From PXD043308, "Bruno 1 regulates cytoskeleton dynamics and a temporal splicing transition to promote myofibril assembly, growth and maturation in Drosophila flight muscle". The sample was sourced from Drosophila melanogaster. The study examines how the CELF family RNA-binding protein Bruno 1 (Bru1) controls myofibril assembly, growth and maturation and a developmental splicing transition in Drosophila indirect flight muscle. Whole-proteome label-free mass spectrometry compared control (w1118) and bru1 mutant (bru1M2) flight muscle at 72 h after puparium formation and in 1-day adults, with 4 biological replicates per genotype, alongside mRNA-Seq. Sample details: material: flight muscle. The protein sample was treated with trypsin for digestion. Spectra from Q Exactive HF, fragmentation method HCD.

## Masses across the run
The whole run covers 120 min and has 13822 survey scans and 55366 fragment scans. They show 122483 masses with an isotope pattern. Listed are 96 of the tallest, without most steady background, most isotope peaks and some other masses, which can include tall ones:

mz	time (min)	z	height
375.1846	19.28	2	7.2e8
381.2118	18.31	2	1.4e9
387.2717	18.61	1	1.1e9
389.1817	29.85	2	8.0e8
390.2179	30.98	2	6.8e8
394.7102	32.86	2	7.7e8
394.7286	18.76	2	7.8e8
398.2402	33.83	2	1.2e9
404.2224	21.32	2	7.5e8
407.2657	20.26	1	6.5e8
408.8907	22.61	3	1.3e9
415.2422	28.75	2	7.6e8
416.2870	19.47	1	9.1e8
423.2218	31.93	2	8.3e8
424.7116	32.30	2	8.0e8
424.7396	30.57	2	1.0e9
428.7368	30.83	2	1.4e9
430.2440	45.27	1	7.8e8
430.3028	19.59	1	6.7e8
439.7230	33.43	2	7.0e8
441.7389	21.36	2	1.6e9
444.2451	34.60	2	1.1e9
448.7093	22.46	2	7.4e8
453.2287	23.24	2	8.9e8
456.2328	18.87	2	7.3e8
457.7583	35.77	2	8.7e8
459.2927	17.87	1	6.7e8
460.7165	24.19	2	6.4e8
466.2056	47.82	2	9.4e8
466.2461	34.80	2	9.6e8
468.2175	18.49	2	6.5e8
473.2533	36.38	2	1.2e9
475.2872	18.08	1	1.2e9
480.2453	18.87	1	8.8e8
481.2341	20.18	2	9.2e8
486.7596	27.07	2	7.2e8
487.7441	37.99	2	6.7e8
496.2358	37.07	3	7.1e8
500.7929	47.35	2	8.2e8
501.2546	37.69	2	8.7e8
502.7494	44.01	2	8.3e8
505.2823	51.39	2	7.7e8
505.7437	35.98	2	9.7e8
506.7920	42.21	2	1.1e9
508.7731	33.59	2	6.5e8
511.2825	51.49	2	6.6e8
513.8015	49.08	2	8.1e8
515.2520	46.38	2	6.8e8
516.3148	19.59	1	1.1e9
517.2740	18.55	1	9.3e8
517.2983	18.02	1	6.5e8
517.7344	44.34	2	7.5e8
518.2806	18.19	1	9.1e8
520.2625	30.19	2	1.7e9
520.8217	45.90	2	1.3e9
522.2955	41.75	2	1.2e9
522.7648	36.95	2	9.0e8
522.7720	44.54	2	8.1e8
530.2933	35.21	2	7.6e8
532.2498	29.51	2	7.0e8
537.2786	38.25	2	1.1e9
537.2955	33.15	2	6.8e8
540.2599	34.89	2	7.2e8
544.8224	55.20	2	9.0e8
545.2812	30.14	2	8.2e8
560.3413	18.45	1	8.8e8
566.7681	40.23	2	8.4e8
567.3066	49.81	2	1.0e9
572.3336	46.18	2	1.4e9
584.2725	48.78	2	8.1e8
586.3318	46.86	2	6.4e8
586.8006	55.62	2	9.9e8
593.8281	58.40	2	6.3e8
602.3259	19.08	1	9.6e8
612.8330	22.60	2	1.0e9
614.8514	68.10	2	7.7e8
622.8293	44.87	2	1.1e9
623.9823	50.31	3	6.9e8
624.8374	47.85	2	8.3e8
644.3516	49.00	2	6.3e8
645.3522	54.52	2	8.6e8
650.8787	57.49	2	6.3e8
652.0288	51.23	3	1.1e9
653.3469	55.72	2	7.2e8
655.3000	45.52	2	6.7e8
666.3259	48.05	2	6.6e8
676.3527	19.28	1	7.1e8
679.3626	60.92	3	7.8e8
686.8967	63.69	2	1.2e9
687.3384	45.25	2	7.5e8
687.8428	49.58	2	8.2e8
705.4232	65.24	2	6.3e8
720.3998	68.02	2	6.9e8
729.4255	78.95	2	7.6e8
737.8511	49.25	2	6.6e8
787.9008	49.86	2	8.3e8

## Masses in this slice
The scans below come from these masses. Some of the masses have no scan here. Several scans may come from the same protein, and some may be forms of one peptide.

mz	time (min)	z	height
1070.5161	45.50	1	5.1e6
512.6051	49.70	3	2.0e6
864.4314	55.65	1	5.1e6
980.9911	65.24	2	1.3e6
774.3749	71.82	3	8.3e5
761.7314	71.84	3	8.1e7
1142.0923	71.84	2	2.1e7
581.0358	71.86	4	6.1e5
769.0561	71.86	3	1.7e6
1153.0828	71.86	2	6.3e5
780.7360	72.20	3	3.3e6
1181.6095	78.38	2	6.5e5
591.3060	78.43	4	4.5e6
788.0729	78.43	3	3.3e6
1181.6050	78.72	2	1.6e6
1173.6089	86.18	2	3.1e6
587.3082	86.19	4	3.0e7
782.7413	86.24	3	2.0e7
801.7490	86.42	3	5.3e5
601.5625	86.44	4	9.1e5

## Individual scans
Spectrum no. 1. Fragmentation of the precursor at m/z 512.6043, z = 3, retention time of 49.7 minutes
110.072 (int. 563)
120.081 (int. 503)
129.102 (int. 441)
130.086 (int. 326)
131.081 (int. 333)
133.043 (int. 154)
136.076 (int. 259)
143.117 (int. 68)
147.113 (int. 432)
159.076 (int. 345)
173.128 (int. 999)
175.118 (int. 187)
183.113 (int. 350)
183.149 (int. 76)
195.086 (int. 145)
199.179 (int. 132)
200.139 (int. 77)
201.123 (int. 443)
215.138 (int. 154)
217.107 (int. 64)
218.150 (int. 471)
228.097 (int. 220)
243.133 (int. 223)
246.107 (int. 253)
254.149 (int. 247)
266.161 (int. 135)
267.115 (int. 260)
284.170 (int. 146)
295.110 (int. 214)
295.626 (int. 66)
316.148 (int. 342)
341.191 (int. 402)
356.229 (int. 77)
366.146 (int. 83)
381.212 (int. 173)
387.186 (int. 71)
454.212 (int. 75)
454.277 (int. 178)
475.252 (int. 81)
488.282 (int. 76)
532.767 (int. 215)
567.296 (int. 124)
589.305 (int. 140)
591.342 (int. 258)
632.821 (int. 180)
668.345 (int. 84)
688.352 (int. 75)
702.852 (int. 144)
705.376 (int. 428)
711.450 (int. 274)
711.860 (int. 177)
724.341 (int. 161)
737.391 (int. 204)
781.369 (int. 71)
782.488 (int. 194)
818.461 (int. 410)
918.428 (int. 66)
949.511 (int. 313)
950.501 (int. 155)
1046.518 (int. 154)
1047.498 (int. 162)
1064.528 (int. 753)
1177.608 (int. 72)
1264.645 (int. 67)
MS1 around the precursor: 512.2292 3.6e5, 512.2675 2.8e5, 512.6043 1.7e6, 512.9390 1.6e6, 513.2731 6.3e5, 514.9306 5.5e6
Interpreted peaks:
y1	147.11
y2	284.17
y3	341.19
y4	454.28
y5	591.34
y6	705.38
y7	818.46
y8	949.51
y8++	475.25
y9	1064.53
y9++	532.77
y10	1177.61
y10++	589.31
y11	1264.65
y11++	632.82
y12++	668.35
y13++	711.86
b2	201.12
y1-H2O	129.10
y1-NH3	130.09
y2-H2O	266.16
y6-NH3	688.35
y9-H2O	1046.52
y9-NH3	1047.50
y13-H2O++	702.85
b2-H2O	183.11
b3-H2O	254.15
a2	173.13
internal SA-CO	131.08
internal SA	159.08
internal GH	195.09
internal SAS-H2O	228.10
internal SAS	246.11
internal SID	316.15
internal ASID	387.19
H immonium	110.07
Best candidate: ISASIDMLNHLGHK (prob. 99%)
Protein: Isocitrate dehydrogenase (NAD(+)) 3 non-catalytic subunit gamma, isoform A (Idh3g, Q8MT18)

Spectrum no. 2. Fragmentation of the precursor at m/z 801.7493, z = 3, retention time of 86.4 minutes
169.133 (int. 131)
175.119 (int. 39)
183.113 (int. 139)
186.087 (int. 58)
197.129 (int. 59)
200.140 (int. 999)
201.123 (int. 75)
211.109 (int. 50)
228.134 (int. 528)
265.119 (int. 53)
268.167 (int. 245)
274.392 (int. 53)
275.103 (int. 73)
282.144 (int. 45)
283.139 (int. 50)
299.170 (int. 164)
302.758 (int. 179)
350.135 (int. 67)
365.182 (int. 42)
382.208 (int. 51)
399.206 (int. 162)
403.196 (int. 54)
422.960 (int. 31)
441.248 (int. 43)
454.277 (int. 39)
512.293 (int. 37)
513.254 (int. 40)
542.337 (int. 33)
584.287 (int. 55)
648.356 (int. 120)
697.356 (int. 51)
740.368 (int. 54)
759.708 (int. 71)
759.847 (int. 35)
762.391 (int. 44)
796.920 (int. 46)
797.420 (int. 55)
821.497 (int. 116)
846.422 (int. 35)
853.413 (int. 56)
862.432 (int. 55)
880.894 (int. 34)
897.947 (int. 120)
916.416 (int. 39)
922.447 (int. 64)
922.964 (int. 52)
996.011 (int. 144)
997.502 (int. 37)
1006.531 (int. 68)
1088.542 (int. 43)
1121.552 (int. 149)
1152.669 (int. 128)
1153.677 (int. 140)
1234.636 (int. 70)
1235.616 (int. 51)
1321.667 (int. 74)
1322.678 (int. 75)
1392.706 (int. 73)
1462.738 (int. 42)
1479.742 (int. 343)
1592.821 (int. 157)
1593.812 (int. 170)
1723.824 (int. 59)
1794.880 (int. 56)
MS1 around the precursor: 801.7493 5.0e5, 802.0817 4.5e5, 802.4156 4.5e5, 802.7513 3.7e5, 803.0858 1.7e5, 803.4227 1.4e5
Interpreted peaks:
y4	454.28
y5	648.36
y6	762.39
y8	1006.53
y9	1121.55
y10	1234.64
y11	1321.67
y12	1392.71
y13	1479.74
y13++	740.37
y14	1592.82
y14++	796.92
y15++	862.43
y16	1794.88
y16++	897.95
y18++	996.01
y20++	1088.54
b2	228.13
b3	299.17
b2-NH3	211.11
b3-NH3	282.14
a2	200.14
internal PV-CO	169.13
internal IS-H2O	183.11
internal AN	186.09
internal PV	197.13
internal IS	201.12
internal PVA	268.17
internal ANP	283.14
internal ANPV	382.21
internal PVAM	399.21
internal PVAMI	512.29
y14++ isotope	797.42
y11 isotope	1322.68
y14 isotope	1593.81
Best candidate: NIANPVAMISASIDMLNH(+57.02)LGHK (prob. 85%)
Protein: Isocitrate dehydrogenase (NAD(+)) 3 non-catalytic subunit gamma, isoform A (Idh3g, Q8MT18)

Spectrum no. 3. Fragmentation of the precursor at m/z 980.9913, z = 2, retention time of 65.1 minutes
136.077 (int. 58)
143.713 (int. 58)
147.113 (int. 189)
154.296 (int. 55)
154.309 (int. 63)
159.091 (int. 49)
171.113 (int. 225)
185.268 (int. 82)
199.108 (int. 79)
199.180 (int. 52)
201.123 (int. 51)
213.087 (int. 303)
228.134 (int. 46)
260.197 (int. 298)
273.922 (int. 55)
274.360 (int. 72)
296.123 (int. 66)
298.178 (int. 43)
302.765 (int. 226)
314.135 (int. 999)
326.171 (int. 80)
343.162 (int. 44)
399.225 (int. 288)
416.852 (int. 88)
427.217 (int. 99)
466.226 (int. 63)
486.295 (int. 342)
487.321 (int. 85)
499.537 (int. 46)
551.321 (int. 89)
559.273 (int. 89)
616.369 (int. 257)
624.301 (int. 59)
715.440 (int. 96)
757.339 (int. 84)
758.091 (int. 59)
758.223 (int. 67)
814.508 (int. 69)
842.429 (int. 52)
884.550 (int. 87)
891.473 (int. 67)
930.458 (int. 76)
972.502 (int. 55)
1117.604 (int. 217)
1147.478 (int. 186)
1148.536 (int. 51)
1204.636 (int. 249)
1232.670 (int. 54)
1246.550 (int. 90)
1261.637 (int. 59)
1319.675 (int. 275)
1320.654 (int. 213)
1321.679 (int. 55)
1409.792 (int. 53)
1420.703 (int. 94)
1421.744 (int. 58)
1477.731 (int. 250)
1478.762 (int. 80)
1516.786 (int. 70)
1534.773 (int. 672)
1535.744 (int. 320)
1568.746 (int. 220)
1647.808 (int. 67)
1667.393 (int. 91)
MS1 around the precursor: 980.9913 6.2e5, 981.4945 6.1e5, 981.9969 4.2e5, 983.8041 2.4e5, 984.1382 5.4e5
Interpreted peaks:
y1	147.11
y2	260.20
y4	487.32
y5	616.37
y6	715.44
y7	814.51
y10	1117.60
y11	1204.64
y12	1319.68
y13	1420.70
y14	1477.73
y15	1534.77
y18++	930.46
b2	199.11
b3	314.14
b4	427.22
b8	757.34
b12	1147.48
b13	1246.55
b3-H2O	296.12
b5-H2O	466.23
b7-H2O	624.30
a2	171.11
a4	399.23
internal PD	213.09
internal NI	228.13
internal PDI	326.17
internal VEN	343.16
Best candidate: TPDIGGTN(+0.98)SSTDVVENILK (prob. 99%)
Protein: Isocitrate dehydrogenase (NAD(+)) 3 non-catalytic subunit gamma, isoform A (Idh3g, Q8MT18)

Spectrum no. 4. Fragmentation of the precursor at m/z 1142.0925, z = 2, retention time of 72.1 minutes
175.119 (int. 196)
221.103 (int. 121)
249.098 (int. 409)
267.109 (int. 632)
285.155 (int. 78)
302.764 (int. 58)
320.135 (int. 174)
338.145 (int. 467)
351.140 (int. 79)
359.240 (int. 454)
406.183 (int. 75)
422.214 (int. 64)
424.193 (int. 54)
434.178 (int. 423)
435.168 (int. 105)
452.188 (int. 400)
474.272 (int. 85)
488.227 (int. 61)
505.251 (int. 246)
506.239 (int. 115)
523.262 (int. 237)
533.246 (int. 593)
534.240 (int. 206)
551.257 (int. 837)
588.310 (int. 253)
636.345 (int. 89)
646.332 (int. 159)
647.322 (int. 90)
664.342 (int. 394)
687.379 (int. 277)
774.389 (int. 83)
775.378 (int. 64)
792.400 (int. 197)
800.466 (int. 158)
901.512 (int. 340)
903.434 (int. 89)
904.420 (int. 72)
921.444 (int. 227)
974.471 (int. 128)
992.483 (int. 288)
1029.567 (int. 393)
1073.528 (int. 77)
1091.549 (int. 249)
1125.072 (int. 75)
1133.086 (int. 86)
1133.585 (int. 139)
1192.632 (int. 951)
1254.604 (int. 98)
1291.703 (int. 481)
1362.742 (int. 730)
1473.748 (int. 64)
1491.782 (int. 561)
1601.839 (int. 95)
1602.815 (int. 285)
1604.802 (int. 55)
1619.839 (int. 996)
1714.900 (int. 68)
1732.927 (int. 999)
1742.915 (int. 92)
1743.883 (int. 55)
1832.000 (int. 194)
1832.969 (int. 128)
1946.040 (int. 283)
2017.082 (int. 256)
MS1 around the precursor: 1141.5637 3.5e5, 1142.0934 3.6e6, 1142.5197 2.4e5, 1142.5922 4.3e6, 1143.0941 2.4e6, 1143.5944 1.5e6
Interpreted peaks:
y1	175.12
y3	359.24
y4	474.27
y5	588.31
y6	687.38
y7	800.47
y8	901.51
y9	1029.57
y10	1192.63
y11	1291.70
y12	1362.74
y13	1491.78
y14	1619.84
y15	1732.93
y16	1832.00
y17	1946.04
y18	2017.08
b2	267.11
b3	338.15
b4	452.19
b5	551.26
b6	664.34
b7	792.40
b8	921.44
b9	992.48
b10	1091.55
b11	1254.60
y14-H2O	1601.84
y14-NH3	1602.82
y15-H2O	1714.90
b2-H2O	249.10
b3-H2O	320.14
b4-H2O	434.18
b5-H2O	533.25
b6-H2O	646.33
b6-NH3	647.32
b7-H2O	774.39
b7-NH3	775.38
b8-H2O	903.43
b8-NH3	904.42
b9-H2O	974.47
b10-H2O	1073.53
a4	424.19
a5	523.26
a6	636.35
prec-H2O++	1133.09
prec-NH3++	1133.59
internal ANV	285.16
internal HANV	422.21
Best candidate: EHANVIQEAVYQTIVNDAIR (prob. 99%)
Protein: Isocitrate dehydrogenase (NAD(+)) 3 non-catalytic subunit gamma, isoform A (Idh3g, Q8MT18)

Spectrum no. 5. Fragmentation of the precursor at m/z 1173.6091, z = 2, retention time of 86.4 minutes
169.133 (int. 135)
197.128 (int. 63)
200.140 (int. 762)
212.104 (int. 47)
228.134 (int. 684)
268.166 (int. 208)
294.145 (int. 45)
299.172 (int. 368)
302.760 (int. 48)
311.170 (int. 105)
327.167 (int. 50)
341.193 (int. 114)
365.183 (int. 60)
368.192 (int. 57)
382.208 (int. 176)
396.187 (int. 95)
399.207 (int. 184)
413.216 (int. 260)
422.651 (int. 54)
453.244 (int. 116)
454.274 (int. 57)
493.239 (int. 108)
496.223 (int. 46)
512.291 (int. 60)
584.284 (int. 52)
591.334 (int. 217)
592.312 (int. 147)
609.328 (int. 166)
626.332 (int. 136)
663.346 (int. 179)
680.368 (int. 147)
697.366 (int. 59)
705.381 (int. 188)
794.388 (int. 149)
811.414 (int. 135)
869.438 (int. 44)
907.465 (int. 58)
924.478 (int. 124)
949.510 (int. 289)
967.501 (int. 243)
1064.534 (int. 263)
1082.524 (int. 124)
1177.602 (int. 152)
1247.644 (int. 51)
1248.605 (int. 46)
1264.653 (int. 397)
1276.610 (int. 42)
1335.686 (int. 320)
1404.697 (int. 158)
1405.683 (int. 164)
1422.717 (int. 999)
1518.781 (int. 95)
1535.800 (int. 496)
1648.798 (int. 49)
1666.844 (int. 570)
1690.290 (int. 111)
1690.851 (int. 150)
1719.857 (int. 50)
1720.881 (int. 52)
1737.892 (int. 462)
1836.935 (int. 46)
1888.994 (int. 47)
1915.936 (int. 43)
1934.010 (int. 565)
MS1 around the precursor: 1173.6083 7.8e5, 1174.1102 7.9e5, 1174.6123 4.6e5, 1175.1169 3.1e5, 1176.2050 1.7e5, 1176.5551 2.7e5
Against scan 2, this peptide measures about 57.02 Da lighter. Shared peaks include scan 2's b2, b3 and y4. Shifted by that mass: that scan's y5 to 591.33, y6 to 705.38, y8 to 949.51, y9 to 1064.53, y10 to 1177.60.
Interpreted peaks:
y3	341.19
y4	454.27
y5	591.33
y6	705.38
y8	949.51
y9	1064.53
y10	1177.60
y11	1264.65
y12	1335.69
y13	1422.72
y14	1535.80
y15	1666.84
y16	1737.89
y16++	869.44
y17	1836.94
y18	1934.01
y18++	967.50
b2	228.13
b3	299.17
b4	413.22
b6	609.33
b7	680.37
b8	811.41
y11-NH3	1247.64
y13-H2O	1404.70
y13-NH3	1405.68
y14-NH3	1518.78
y16-H2O	1719.86
y16-NH3	1720.88
b4-NH3	396.19
b5-NH3	493.24
b6-NH3	592.31
b7-NH3	663.35
b8-NH3	794.39
b9-NH3	907.47
a2	200.14
internal PV-CO	169.13
internal PV	197.13
internal NP	212.10
internal PVA	268.17
internal NPV	311.17
internal ANPV	382.21
internal PVAM	399.21
internal PVAMI	512.29
Best candidate: NIANPVAMISASIDMLNHLGHK (prob. 99%)
Protein: Isocitrate dehydrogenase (NAD(+)) 3 non-catalytic subunit gamma, isoform A (Idh3g, Q8MT18)

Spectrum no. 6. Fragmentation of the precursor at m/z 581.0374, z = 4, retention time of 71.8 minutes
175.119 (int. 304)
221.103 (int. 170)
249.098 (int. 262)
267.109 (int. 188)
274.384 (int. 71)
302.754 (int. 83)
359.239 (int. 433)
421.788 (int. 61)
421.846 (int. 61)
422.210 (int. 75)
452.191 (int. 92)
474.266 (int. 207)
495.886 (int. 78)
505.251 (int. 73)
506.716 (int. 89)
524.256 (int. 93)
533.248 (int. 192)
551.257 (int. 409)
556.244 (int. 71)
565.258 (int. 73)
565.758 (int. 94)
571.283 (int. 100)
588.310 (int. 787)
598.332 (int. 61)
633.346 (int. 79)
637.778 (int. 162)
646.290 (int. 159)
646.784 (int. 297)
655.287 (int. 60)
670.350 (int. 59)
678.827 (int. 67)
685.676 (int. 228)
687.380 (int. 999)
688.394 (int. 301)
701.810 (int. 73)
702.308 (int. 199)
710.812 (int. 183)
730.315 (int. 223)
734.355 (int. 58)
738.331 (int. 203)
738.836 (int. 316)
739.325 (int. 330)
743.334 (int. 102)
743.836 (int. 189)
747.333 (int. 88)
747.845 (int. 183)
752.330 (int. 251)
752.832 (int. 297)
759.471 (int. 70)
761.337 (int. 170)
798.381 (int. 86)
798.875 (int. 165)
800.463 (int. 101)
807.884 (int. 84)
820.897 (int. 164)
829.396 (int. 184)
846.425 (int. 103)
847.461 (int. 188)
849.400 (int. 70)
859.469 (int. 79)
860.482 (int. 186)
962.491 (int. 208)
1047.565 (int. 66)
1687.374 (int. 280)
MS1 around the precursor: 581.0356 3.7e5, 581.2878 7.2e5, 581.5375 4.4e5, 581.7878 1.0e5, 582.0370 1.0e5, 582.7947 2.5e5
Relative to scan 4, the neutral mass is about 37.95 Da heavier. Recurring here: scan 4's b4, b5, y1, y3, y4, y5, y6 and y7.
Interpreted peaks:
y1	175.12
y3	359.24
y4	474.27
y5	588.31
y6	687.38
y7	800.46
y14++	829.40
b2	267.11
b4	452.19
b5	551.26
b10++	565.26
b11++	646.78
b12++	710.81
b13++	761.34
y5-NH3	571.28
y6-NH3	670.35
y14-NH3++	820.90
b2-H2O	249.10
b5-H2O	533.25
b9-H2O++	506.72
b10-H2O++	556.24
b11-H2O++	637.78
b12-H2O++	701.81
b12-NH3++	702.31
b13-H2O++	752.33
b13-NH3++	752.83
b10++ isotope	565.76
Best candidate: EHANVIQEAVYQTIVNDAIR with a potassium ion in place of a proton (+37.956 Da); the site is not settled (prob. 90%)
Protein: Isocitrate dehydrogenase (NAD(+)) 3 non-catalytic subunit gamma, isoform A (Idh3g, Q8MT18)

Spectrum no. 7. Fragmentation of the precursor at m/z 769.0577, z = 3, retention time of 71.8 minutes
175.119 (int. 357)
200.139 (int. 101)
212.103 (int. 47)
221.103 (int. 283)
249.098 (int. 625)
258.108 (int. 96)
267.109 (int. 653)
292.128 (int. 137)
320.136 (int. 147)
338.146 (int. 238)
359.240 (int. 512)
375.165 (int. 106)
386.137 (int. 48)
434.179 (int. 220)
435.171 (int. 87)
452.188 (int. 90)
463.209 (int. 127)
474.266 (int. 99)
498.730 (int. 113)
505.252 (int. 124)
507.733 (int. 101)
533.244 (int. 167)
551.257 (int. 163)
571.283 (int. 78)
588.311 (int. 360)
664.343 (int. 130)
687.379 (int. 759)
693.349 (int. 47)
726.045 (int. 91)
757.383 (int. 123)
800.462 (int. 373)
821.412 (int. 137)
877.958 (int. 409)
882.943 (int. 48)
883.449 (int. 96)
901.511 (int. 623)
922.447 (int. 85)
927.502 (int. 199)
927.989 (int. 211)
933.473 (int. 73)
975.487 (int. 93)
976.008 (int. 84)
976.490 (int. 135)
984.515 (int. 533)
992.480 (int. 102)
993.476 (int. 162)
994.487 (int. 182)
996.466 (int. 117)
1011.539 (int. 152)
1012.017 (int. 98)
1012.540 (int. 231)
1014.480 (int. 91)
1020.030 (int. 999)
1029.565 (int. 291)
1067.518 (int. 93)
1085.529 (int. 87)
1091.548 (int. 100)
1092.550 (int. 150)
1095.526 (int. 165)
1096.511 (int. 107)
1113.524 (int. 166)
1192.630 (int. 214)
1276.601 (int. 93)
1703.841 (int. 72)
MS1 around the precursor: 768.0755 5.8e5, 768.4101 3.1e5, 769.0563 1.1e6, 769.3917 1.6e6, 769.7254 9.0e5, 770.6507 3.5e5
Against scan 4, the neutral mass is about 21.98 Da heavier. Recurring here: scan 4's y3, y4, y5, y6, y7, y8, y9 and y10. Shifted by that mass: that scan's b10 to 1113.52, b11 to 1276.60.
Interpreted peaks:
y1	175.12
y3	359.24
y4	474.27
y5	588.31
y6	687.38
y7	800.46
y8	901.51
y9	1029.57
y10	1192.63
y13++	757.38
y14++	821.41
y15++	877.96
y16++	927.50
y17++	984.52
y18++	1020.03
y19+++	726.05
b2	267.11
b3	338.15
b4	452.19
b5	551.26
b6	664.34
b9++	507.73
b10	1113.52
b11	1276.60
y5-NH3	571.28
y9-NH3	1012.54
y17-NH3++	976.01
b2-H2O	249.10
b3-H2O	320.14
b4-H2O	434.18
b5-H2O	533.24
b8-H2O++	463.21
b9-H2O++	498.73
b10-H2O	1095.53
b10-NH3	1096.51
a10	1085.53
internal YQ	292.13
Best candidate: EHANVIQEAVYQTIVNDAIR with a sodium ion in place of a proton (+21.982 Da); the site is not settled (prob. 90%)
Protein: Isocitrate dehydrogenase (NAD(+)) 3 non-catalytic subunit gamma, isoform A (Idh3g, Q8MT18)

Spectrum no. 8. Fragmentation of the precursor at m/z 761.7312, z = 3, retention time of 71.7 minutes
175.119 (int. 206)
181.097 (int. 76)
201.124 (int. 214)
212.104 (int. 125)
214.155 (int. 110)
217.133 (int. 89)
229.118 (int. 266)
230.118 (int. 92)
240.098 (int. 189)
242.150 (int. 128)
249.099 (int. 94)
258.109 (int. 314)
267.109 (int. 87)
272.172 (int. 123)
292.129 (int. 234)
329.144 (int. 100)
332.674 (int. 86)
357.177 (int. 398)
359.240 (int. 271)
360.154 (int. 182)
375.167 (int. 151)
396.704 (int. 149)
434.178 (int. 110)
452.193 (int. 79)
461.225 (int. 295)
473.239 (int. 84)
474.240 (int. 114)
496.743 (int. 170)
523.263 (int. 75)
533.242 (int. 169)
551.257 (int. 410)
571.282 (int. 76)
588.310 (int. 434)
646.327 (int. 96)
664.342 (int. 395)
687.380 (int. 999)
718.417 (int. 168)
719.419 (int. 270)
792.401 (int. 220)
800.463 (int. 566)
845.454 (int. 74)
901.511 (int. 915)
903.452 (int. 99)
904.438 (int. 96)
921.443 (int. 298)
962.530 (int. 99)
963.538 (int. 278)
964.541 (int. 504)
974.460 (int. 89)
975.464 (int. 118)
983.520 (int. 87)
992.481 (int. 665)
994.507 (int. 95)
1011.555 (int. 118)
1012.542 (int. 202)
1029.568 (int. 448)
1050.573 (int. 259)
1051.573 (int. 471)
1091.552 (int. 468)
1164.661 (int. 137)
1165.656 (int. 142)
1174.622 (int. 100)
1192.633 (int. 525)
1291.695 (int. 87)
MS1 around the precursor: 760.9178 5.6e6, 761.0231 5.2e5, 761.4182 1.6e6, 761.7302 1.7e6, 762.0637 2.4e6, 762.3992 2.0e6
Same neutral mass as scan 4, at another charge and at about the same time. Recurring here: that scan's y3, y5, y6, y7, y8, y9, y10 and y11.
Interpreted peaks:
y1	175.12
y3	359.24
y5	588.31
y6	687.38
y7	800.46
y8	901.51
y9	1029.57
y10	1192.63
y11	1291.70
b2	267.11
b4	452.19
b5	551.26
b6	664.34
b6++	332.67
b7	792.40
b7++	396.70
b8	921.44
b8++	461.23
b9	992.48
b9++	496.74
b10	1091.55
y5-NH3	571.28
y9-H2O	1011.56
y9-NH3	1012.54
y10-H2O	1174.62
b2-H2O	249.10
b4-H2O	434.18
b5-H2O	533.24
b6-H2O	646.33
a5	523.26
internal IQ-CO	214.16
internal QE-H2O	240.10
internal IQ	242.15
internal QE	258.11
internal YQ	292.13
internal QEA	329.14
Best candidate: EHANVIQEAVYQTIVNDAIR (prob. 99%)
Protein: Isocitrate dehydrogenase (NAD(+)) 3 non-catalytic subunit gamma, isoform A (Idh3g, Q8MT18)

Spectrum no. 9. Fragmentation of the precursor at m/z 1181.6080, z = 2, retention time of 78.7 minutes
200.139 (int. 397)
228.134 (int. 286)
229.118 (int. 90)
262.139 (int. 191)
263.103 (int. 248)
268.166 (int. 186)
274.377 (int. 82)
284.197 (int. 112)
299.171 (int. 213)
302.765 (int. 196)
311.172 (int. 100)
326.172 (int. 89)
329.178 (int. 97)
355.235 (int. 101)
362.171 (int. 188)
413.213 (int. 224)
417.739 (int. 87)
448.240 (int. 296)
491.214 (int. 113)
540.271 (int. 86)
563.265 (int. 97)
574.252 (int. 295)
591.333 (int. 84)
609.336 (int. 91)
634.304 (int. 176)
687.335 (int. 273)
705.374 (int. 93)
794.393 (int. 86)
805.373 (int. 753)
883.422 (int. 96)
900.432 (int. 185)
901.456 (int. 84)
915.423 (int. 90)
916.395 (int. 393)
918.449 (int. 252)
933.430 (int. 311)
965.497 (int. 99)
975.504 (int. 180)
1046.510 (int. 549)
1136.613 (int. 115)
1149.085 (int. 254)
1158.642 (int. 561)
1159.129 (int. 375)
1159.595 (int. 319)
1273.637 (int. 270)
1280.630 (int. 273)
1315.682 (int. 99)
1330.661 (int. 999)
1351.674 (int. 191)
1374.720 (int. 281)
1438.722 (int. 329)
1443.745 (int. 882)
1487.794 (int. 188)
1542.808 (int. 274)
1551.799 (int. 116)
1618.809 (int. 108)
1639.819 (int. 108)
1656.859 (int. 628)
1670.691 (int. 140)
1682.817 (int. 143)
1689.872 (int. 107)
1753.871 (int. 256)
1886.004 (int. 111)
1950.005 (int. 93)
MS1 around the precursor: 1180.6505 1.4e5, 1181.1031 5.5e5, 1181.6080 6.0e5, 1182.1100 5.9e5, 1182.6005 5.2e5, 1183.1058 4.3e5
Compared with scan 5, the neutral mass is about 16.00 Da heavier. Recurring here: that scan's b2, b3, b4, b6, y5 and y6. Moved by the same mass: scan 5's y8 to 965.50, y11 to 1280.63, y12 to 1351.67, y13 to 1438.72, y14 to 1551.80.
Interpreted peaks:
y5	591.33
y6	705.37
y8	965.50
y11	1280.63
y12	1351.67
y13	1438.72
y14	1551.80
y15	1682.82
y16	1753.87
y18	1950.01
y18++	975.50
b2	228.13
b3	299.17
b4	413.21
b6	609.34
y14-CH4SO	1487.79
y16-CH4SO	1689.87
y17-NH3++	918.45
y18-CH4SO	1886.00
b8-NH3	794.39
b16-H2O	1639.82
a2	200.14
internal PVA	268.17
internal NPV	311.17
Best candidate: NIANPVAMISASIDM(+15.99)LNHLGHK (prob. 99%)
Protein: Isocitrate dehydrogenase (NAD(+)) 3 non-catalytic subunit gamma, isoform A (Idh3g, Q8MT18)
Apparently also in the isolation window: FDVETINVLGNIIQGNADSVDK, charge 2, m/z 1181.10; its peaks: y2 262.14, b2 263.10, b3 362.17, y4 448.24, b4 491.21, y5 563.27, y6 634.30, y8 805.37, y9 933.43, y10 1046.51, y11 1159.60, y12 1273.64, b12 1315.68, y13 1330.66, y14 1443.75, y15 1542.81, y16 1656.86

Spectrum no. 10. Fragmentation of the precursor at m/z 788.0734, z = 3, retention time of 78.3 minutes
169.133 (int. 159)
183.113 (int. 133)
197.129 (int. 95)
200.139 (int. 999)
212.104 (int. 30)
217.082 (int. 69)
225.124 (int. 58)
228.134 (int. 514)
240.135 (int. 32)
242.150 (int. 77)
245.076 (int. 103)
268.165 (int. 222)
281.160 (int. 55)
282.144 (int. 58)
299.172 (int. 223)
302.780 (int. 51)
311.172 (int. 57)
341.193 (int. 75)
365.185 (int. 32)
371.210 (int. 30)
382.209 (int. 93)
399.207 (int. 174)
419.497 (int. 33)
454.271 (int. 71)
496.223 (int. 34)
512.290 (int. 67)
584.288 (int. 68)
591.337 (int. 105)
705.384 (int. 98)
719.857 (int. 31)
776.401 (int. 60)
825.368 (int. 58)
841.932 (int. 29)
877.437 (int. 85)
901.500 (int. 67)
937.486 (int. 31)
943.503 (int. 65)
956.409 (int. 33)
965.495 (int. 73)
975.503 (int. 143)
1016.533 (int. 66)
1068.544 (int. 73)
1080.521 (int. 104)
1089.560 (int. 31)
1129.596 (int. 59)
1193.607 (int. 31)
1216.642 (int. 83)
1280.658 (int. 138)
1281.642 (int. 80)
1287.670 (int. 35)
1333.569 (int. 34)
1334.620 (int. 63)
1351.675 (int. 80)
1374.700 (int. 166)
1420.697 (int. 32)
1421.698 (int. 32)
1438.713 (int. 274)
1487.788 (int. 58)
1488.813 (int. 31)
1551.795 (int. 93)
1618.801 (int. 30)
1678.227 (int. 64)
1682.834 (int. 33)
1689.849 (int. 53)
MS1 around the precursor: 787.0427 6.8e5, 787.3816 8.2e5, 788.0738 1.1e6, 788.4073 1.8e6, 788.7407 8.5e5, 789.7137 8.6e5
The same neutral mass as scan 9, in a different charge state and at about the same time. The peaks in common include scan 9's y6, y8, y11, y12, y13, y14, y15 and y18++.
Interpreted peaks:
y3	341.19
y4	454.27
y5	591.34
y6	705.38
y8	965.50
y9	1080.52
y10	1193.61
y11	1280.66
y12	1351.68
y13	1438.71
y13++	719.86
y14	1551.80
y14++	776.40
y15	1682.83
y15++	841.93
y16++	877.44
y18++	975.50
b2	228.13
b3	299.17
y8-CH4SO	901.50
y9-CH4SO	1016.53
y11-CH4SO	1216.64
y13-H2O	1420.70
y13-NH3	1421.70
y14-CH4SO	1487.79
y18-CH4SO++	943.50
b3-H2O	281.16
b3-NH3	282.14
a2	200.14
internal PV-CO	169.13
internal PV	197.13
internal NP	212.10
internal PVA	268.17
internal NPV	311.17
internal ANPV	382.21
internal PVAM	399.21
internal PVAMI	512.29
Best candidate: NIANPVAMISASIDM(+15.99)LNHLGHK (prob. 99%)
Protein: Isocitrate dehydrogenase (NAD(+)) 3 non-catalytic subunit gamma, isoform A (Idh3g, Q8MT18)

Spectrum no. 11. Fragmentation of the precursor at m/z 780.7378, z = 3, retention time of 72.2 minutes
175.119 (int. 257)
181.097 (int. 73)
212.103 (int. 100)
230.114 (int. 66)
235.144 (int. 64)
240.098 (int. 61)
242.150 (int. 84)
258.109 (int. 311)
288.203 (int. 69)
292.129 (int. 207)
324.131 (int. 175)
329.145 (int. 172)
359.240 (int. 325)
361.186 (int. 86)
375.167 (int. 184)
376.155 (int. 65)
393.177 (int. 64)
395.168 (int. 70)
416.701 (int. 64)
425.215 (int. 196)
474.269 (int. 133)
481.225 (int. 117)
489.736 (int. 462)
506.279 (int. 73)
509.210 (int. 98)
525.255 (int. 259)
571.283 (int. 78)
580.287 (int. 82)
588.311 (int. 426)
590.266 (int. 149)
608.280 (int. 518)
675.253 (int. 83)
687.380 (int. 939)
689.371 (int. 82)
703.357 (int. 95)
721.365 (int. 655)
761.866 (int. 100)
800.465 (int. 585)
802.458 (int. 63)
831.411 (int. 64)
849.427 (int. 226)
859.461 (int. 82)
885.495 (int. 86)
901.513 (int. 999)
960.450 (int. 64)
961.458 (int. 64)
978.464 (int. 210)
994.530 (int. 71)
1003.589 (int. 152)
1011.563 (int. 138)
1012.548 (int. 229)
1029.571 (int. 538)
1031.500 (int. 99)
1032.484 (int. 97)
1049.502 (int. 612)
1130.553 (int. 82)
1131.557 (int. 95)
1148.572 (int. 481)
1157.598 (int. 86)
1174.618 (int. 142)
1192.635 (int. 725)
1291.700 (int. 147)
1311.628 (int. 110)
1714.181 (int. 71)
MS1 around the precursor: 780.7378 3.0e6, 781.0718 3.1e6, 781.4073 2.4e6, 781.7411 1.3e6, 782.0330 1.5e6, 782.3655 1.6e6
Relative to scan 8, the neutral mass is about 57.02 Da heavier. Shared peaks include scan 8's y3, y5, y6, y7, y8, y9, y10 and y11. Moved by the same mass, divided by the ion's charge: that scan's b2 to 324.13, b4 to 509.21, b5 to 608.28, b6 to 721.37, b6++ to 361.19.
Interpreted peaks:
y1	175.12
y2	288.20
y3	359.24
y4	474.27
y5	588.31
y6	687.38
y7	800.47
y8	901.51
y9	1029.57
y10	1192.64
y11	1291.70
b2	324.13
b3	395.17
b4	509.21
b5	608.28
b6	721.37
b6++	361.19
b7	849.43
b7++	425.22
b8	978.46
b8++	489.74
b9	1049.50
b9++	525.26
b10	1148.57
b11	1311.63
y5-NH3	571.28
y9-H2O	1011.56
y9-NH3	1012.55
y9-H2O++	506.28
y10-H2O	1174.62
b5-H2O	590.27
b6-H2O	703.36
b7-H2O	831.41
b7-NH3++	416.70
b8-H2O	960.45
b8-NH3++	481.23
b9-H2O	1031.50
b9-NH3	1032.48
b10-H2O	1130.55
b13-H2O++	761.87
a5	580.29
internal QT-H2O	212.10
internal QT	230.11
internal QE-H2O	240.10
internal IQ	242.15
internal QE	258.11
internal YQ	292.13
internal QEA	329.15
internal YQT-H2O	375.17
internal YQT	393.18
b8-H2O isotope	961.46
b10-H2O isotope	1131.56
Best candidate: EH(+57.02)ANVIQEAVYQTIVNDAIR (prob. 55%) or E(+57.02)HANVIQEAVYQTIVNDAIR (prob. 15%)
These differ only in where the modification sits.
Protein: Isocitrate dehydrogenase (NAD(+)) 3 non-catalytic subunit gamma, isoform A (Idh3g, Q8MT18), if the peptide is right

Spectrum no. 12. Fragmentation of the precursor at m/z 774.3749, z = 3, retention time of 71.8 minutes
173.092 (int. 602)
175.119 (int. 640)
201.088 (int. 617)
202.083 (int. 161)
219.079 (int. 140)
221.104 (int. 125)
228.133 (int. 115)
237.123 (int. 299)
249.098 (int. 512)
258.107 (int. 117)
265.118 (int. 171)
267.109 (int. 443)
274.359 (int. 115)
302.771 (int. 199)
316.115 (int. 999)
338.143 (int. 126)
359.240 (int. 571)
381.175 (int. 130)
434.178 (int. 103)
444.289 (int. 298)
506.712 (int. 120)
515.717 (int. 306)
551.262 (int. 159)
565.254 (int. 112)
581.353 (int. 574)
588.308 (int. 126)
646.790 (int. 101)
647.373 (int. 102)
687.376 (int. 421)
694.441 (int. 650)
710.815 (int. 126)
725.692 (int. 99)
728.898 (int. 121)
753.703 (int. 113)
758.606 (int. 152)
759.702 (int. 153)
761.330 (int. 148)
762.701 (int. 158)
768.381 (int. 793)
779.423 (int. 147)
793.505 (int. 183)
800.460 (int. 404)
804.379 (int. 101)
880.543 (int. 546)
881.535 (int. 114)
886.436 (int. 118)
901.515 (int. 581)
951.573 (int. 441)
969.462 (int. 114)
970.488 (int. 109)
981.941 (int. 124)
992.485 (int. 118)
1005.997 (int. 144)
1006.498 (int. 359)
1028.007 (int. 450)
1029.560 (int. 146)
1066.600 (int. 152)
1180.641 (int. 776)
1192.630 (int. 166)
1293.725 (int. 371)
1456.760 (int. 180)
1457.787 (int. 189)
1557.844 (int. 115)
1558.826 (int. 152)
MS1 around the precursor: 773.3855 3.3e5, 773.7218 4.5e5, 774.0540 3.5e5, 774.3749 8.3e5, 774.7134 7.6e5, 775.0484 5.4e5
Relative to scan 8, the neutral mass is about 37.93 Da heavier. Shared peaks include scan 8's y1, y3, y5, y6, y7, y8, y9 and y10. Shifted by that mass, divided by the ion's charge: scan 8's b9++ to 515.72.
Interpreted peaks:
y1	175.12
y3	359.24
y5	588.31
y6	687.38
y7	800.46
y8	901.52
y9	1029.56
y10	1192.63
y17++	992.49
y18++	1028.01
b2	267.11
b3	338.14
b5	551.26
b9++	515.72
b10++	565.25
b11++	646.79
b12++	710.82
b13++	761.33
b17++	981.94
b2-H2O	249.10
b4-H2O	434.18
b9-H2O++	506.71
prec-H2O+++	768.38
Best candidate: EHANVIQEAVYQTIVNDAIR + a calcium ion in place of two protons (+37.947 Da) (site open) (prob. 90%)
Protein: Isocitrate dehydrogenase (NAD(+)) 3 non-catalytic subunit gamma, isoform A (Idh3g, Q8MT18)

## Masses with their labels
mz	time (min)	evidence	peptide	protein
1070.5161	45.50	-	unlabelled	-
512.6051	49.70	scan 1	ISASIDMLNHLGHK	Idh3g
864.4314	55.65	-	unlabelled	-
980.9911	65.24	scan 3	TPDIGGTN(+0.98)SSTDVVENILK	Idh3g
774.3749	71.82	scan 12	EHANVIQEAVYQTIVNDAIR with a calcium ion in place of two protons (+37.947 Da) (unlocalised)	Idh3g
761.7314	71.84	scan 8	EHANVIQEAVYQTIVNDAIR	Idh3g
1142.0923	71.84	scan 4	EHANVIQEAVYQTIVNDAIR	Idh3g
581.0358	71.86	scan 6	EHANVIQEAVYQTIVNDAIR plus a potassium ion in place of a proton (+37.956 Da), site not determined	Idh3g
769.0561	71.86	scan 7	EHANVIQEAVYQTIVNDAIR plus a sodium ion in place of a proton (+21.982 Da), site not determined	Idh3g
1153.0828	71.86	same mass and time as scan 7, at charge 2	EHANVIQEAVYQTIVNDAIR and a sodium ion in place of a proton (+21.982 Da), position not fixed by the fragments	Idh3g
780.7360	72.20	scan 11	EH(+57.02)ANVIQEAVYQTIVNDAIR (uncertain)	Idh3g, if the peptide is right
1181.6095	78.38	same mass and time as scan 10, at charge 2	NIANPVAMISASIDM(+15.99)LNHLGHK	Idh3g
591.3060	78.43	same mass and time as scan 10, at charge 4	NIANPVAMISASIDM(+15.99)LNHLGHK	Idh3g
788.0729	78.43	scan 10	NIANPVAMISASIDM(+15.99)LNHLGHK	Idh3g
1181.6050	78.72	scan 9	NIANPVAMISASIDM(+15.99)LNHLGHK	Idh3g
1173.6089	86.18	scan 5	NIANPVAMISASIDMLNHLGHK	Idh3g
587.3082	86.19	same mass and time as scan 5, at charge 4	NIANPVAMISASIDMLNHLGHK	Idh3g
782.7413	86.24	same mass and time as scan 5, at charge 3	NIANPVAMISASIDMLNHLGHK	Idh3g
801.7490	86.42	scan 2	NIANPVAMISASIDMLNH(+57.02)LGHK	Idh3g
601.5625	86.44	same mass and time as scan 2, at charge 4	NIANPVAMISASIDMLNH(+57.02)LGHK	Idh3g

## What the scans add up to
- Scans 1, 2, 3, 4, 5, 6, 7, 8, 9, 10 and 12: 4 peptides of Isocitrate dehydrogenase (NAD(+)) 3 non-catalytic subunit gamma, isoform A (Idh3g, Q8MT18). These scans cover residues 324-384 of its 402 residues. Scan 11 may belong here too.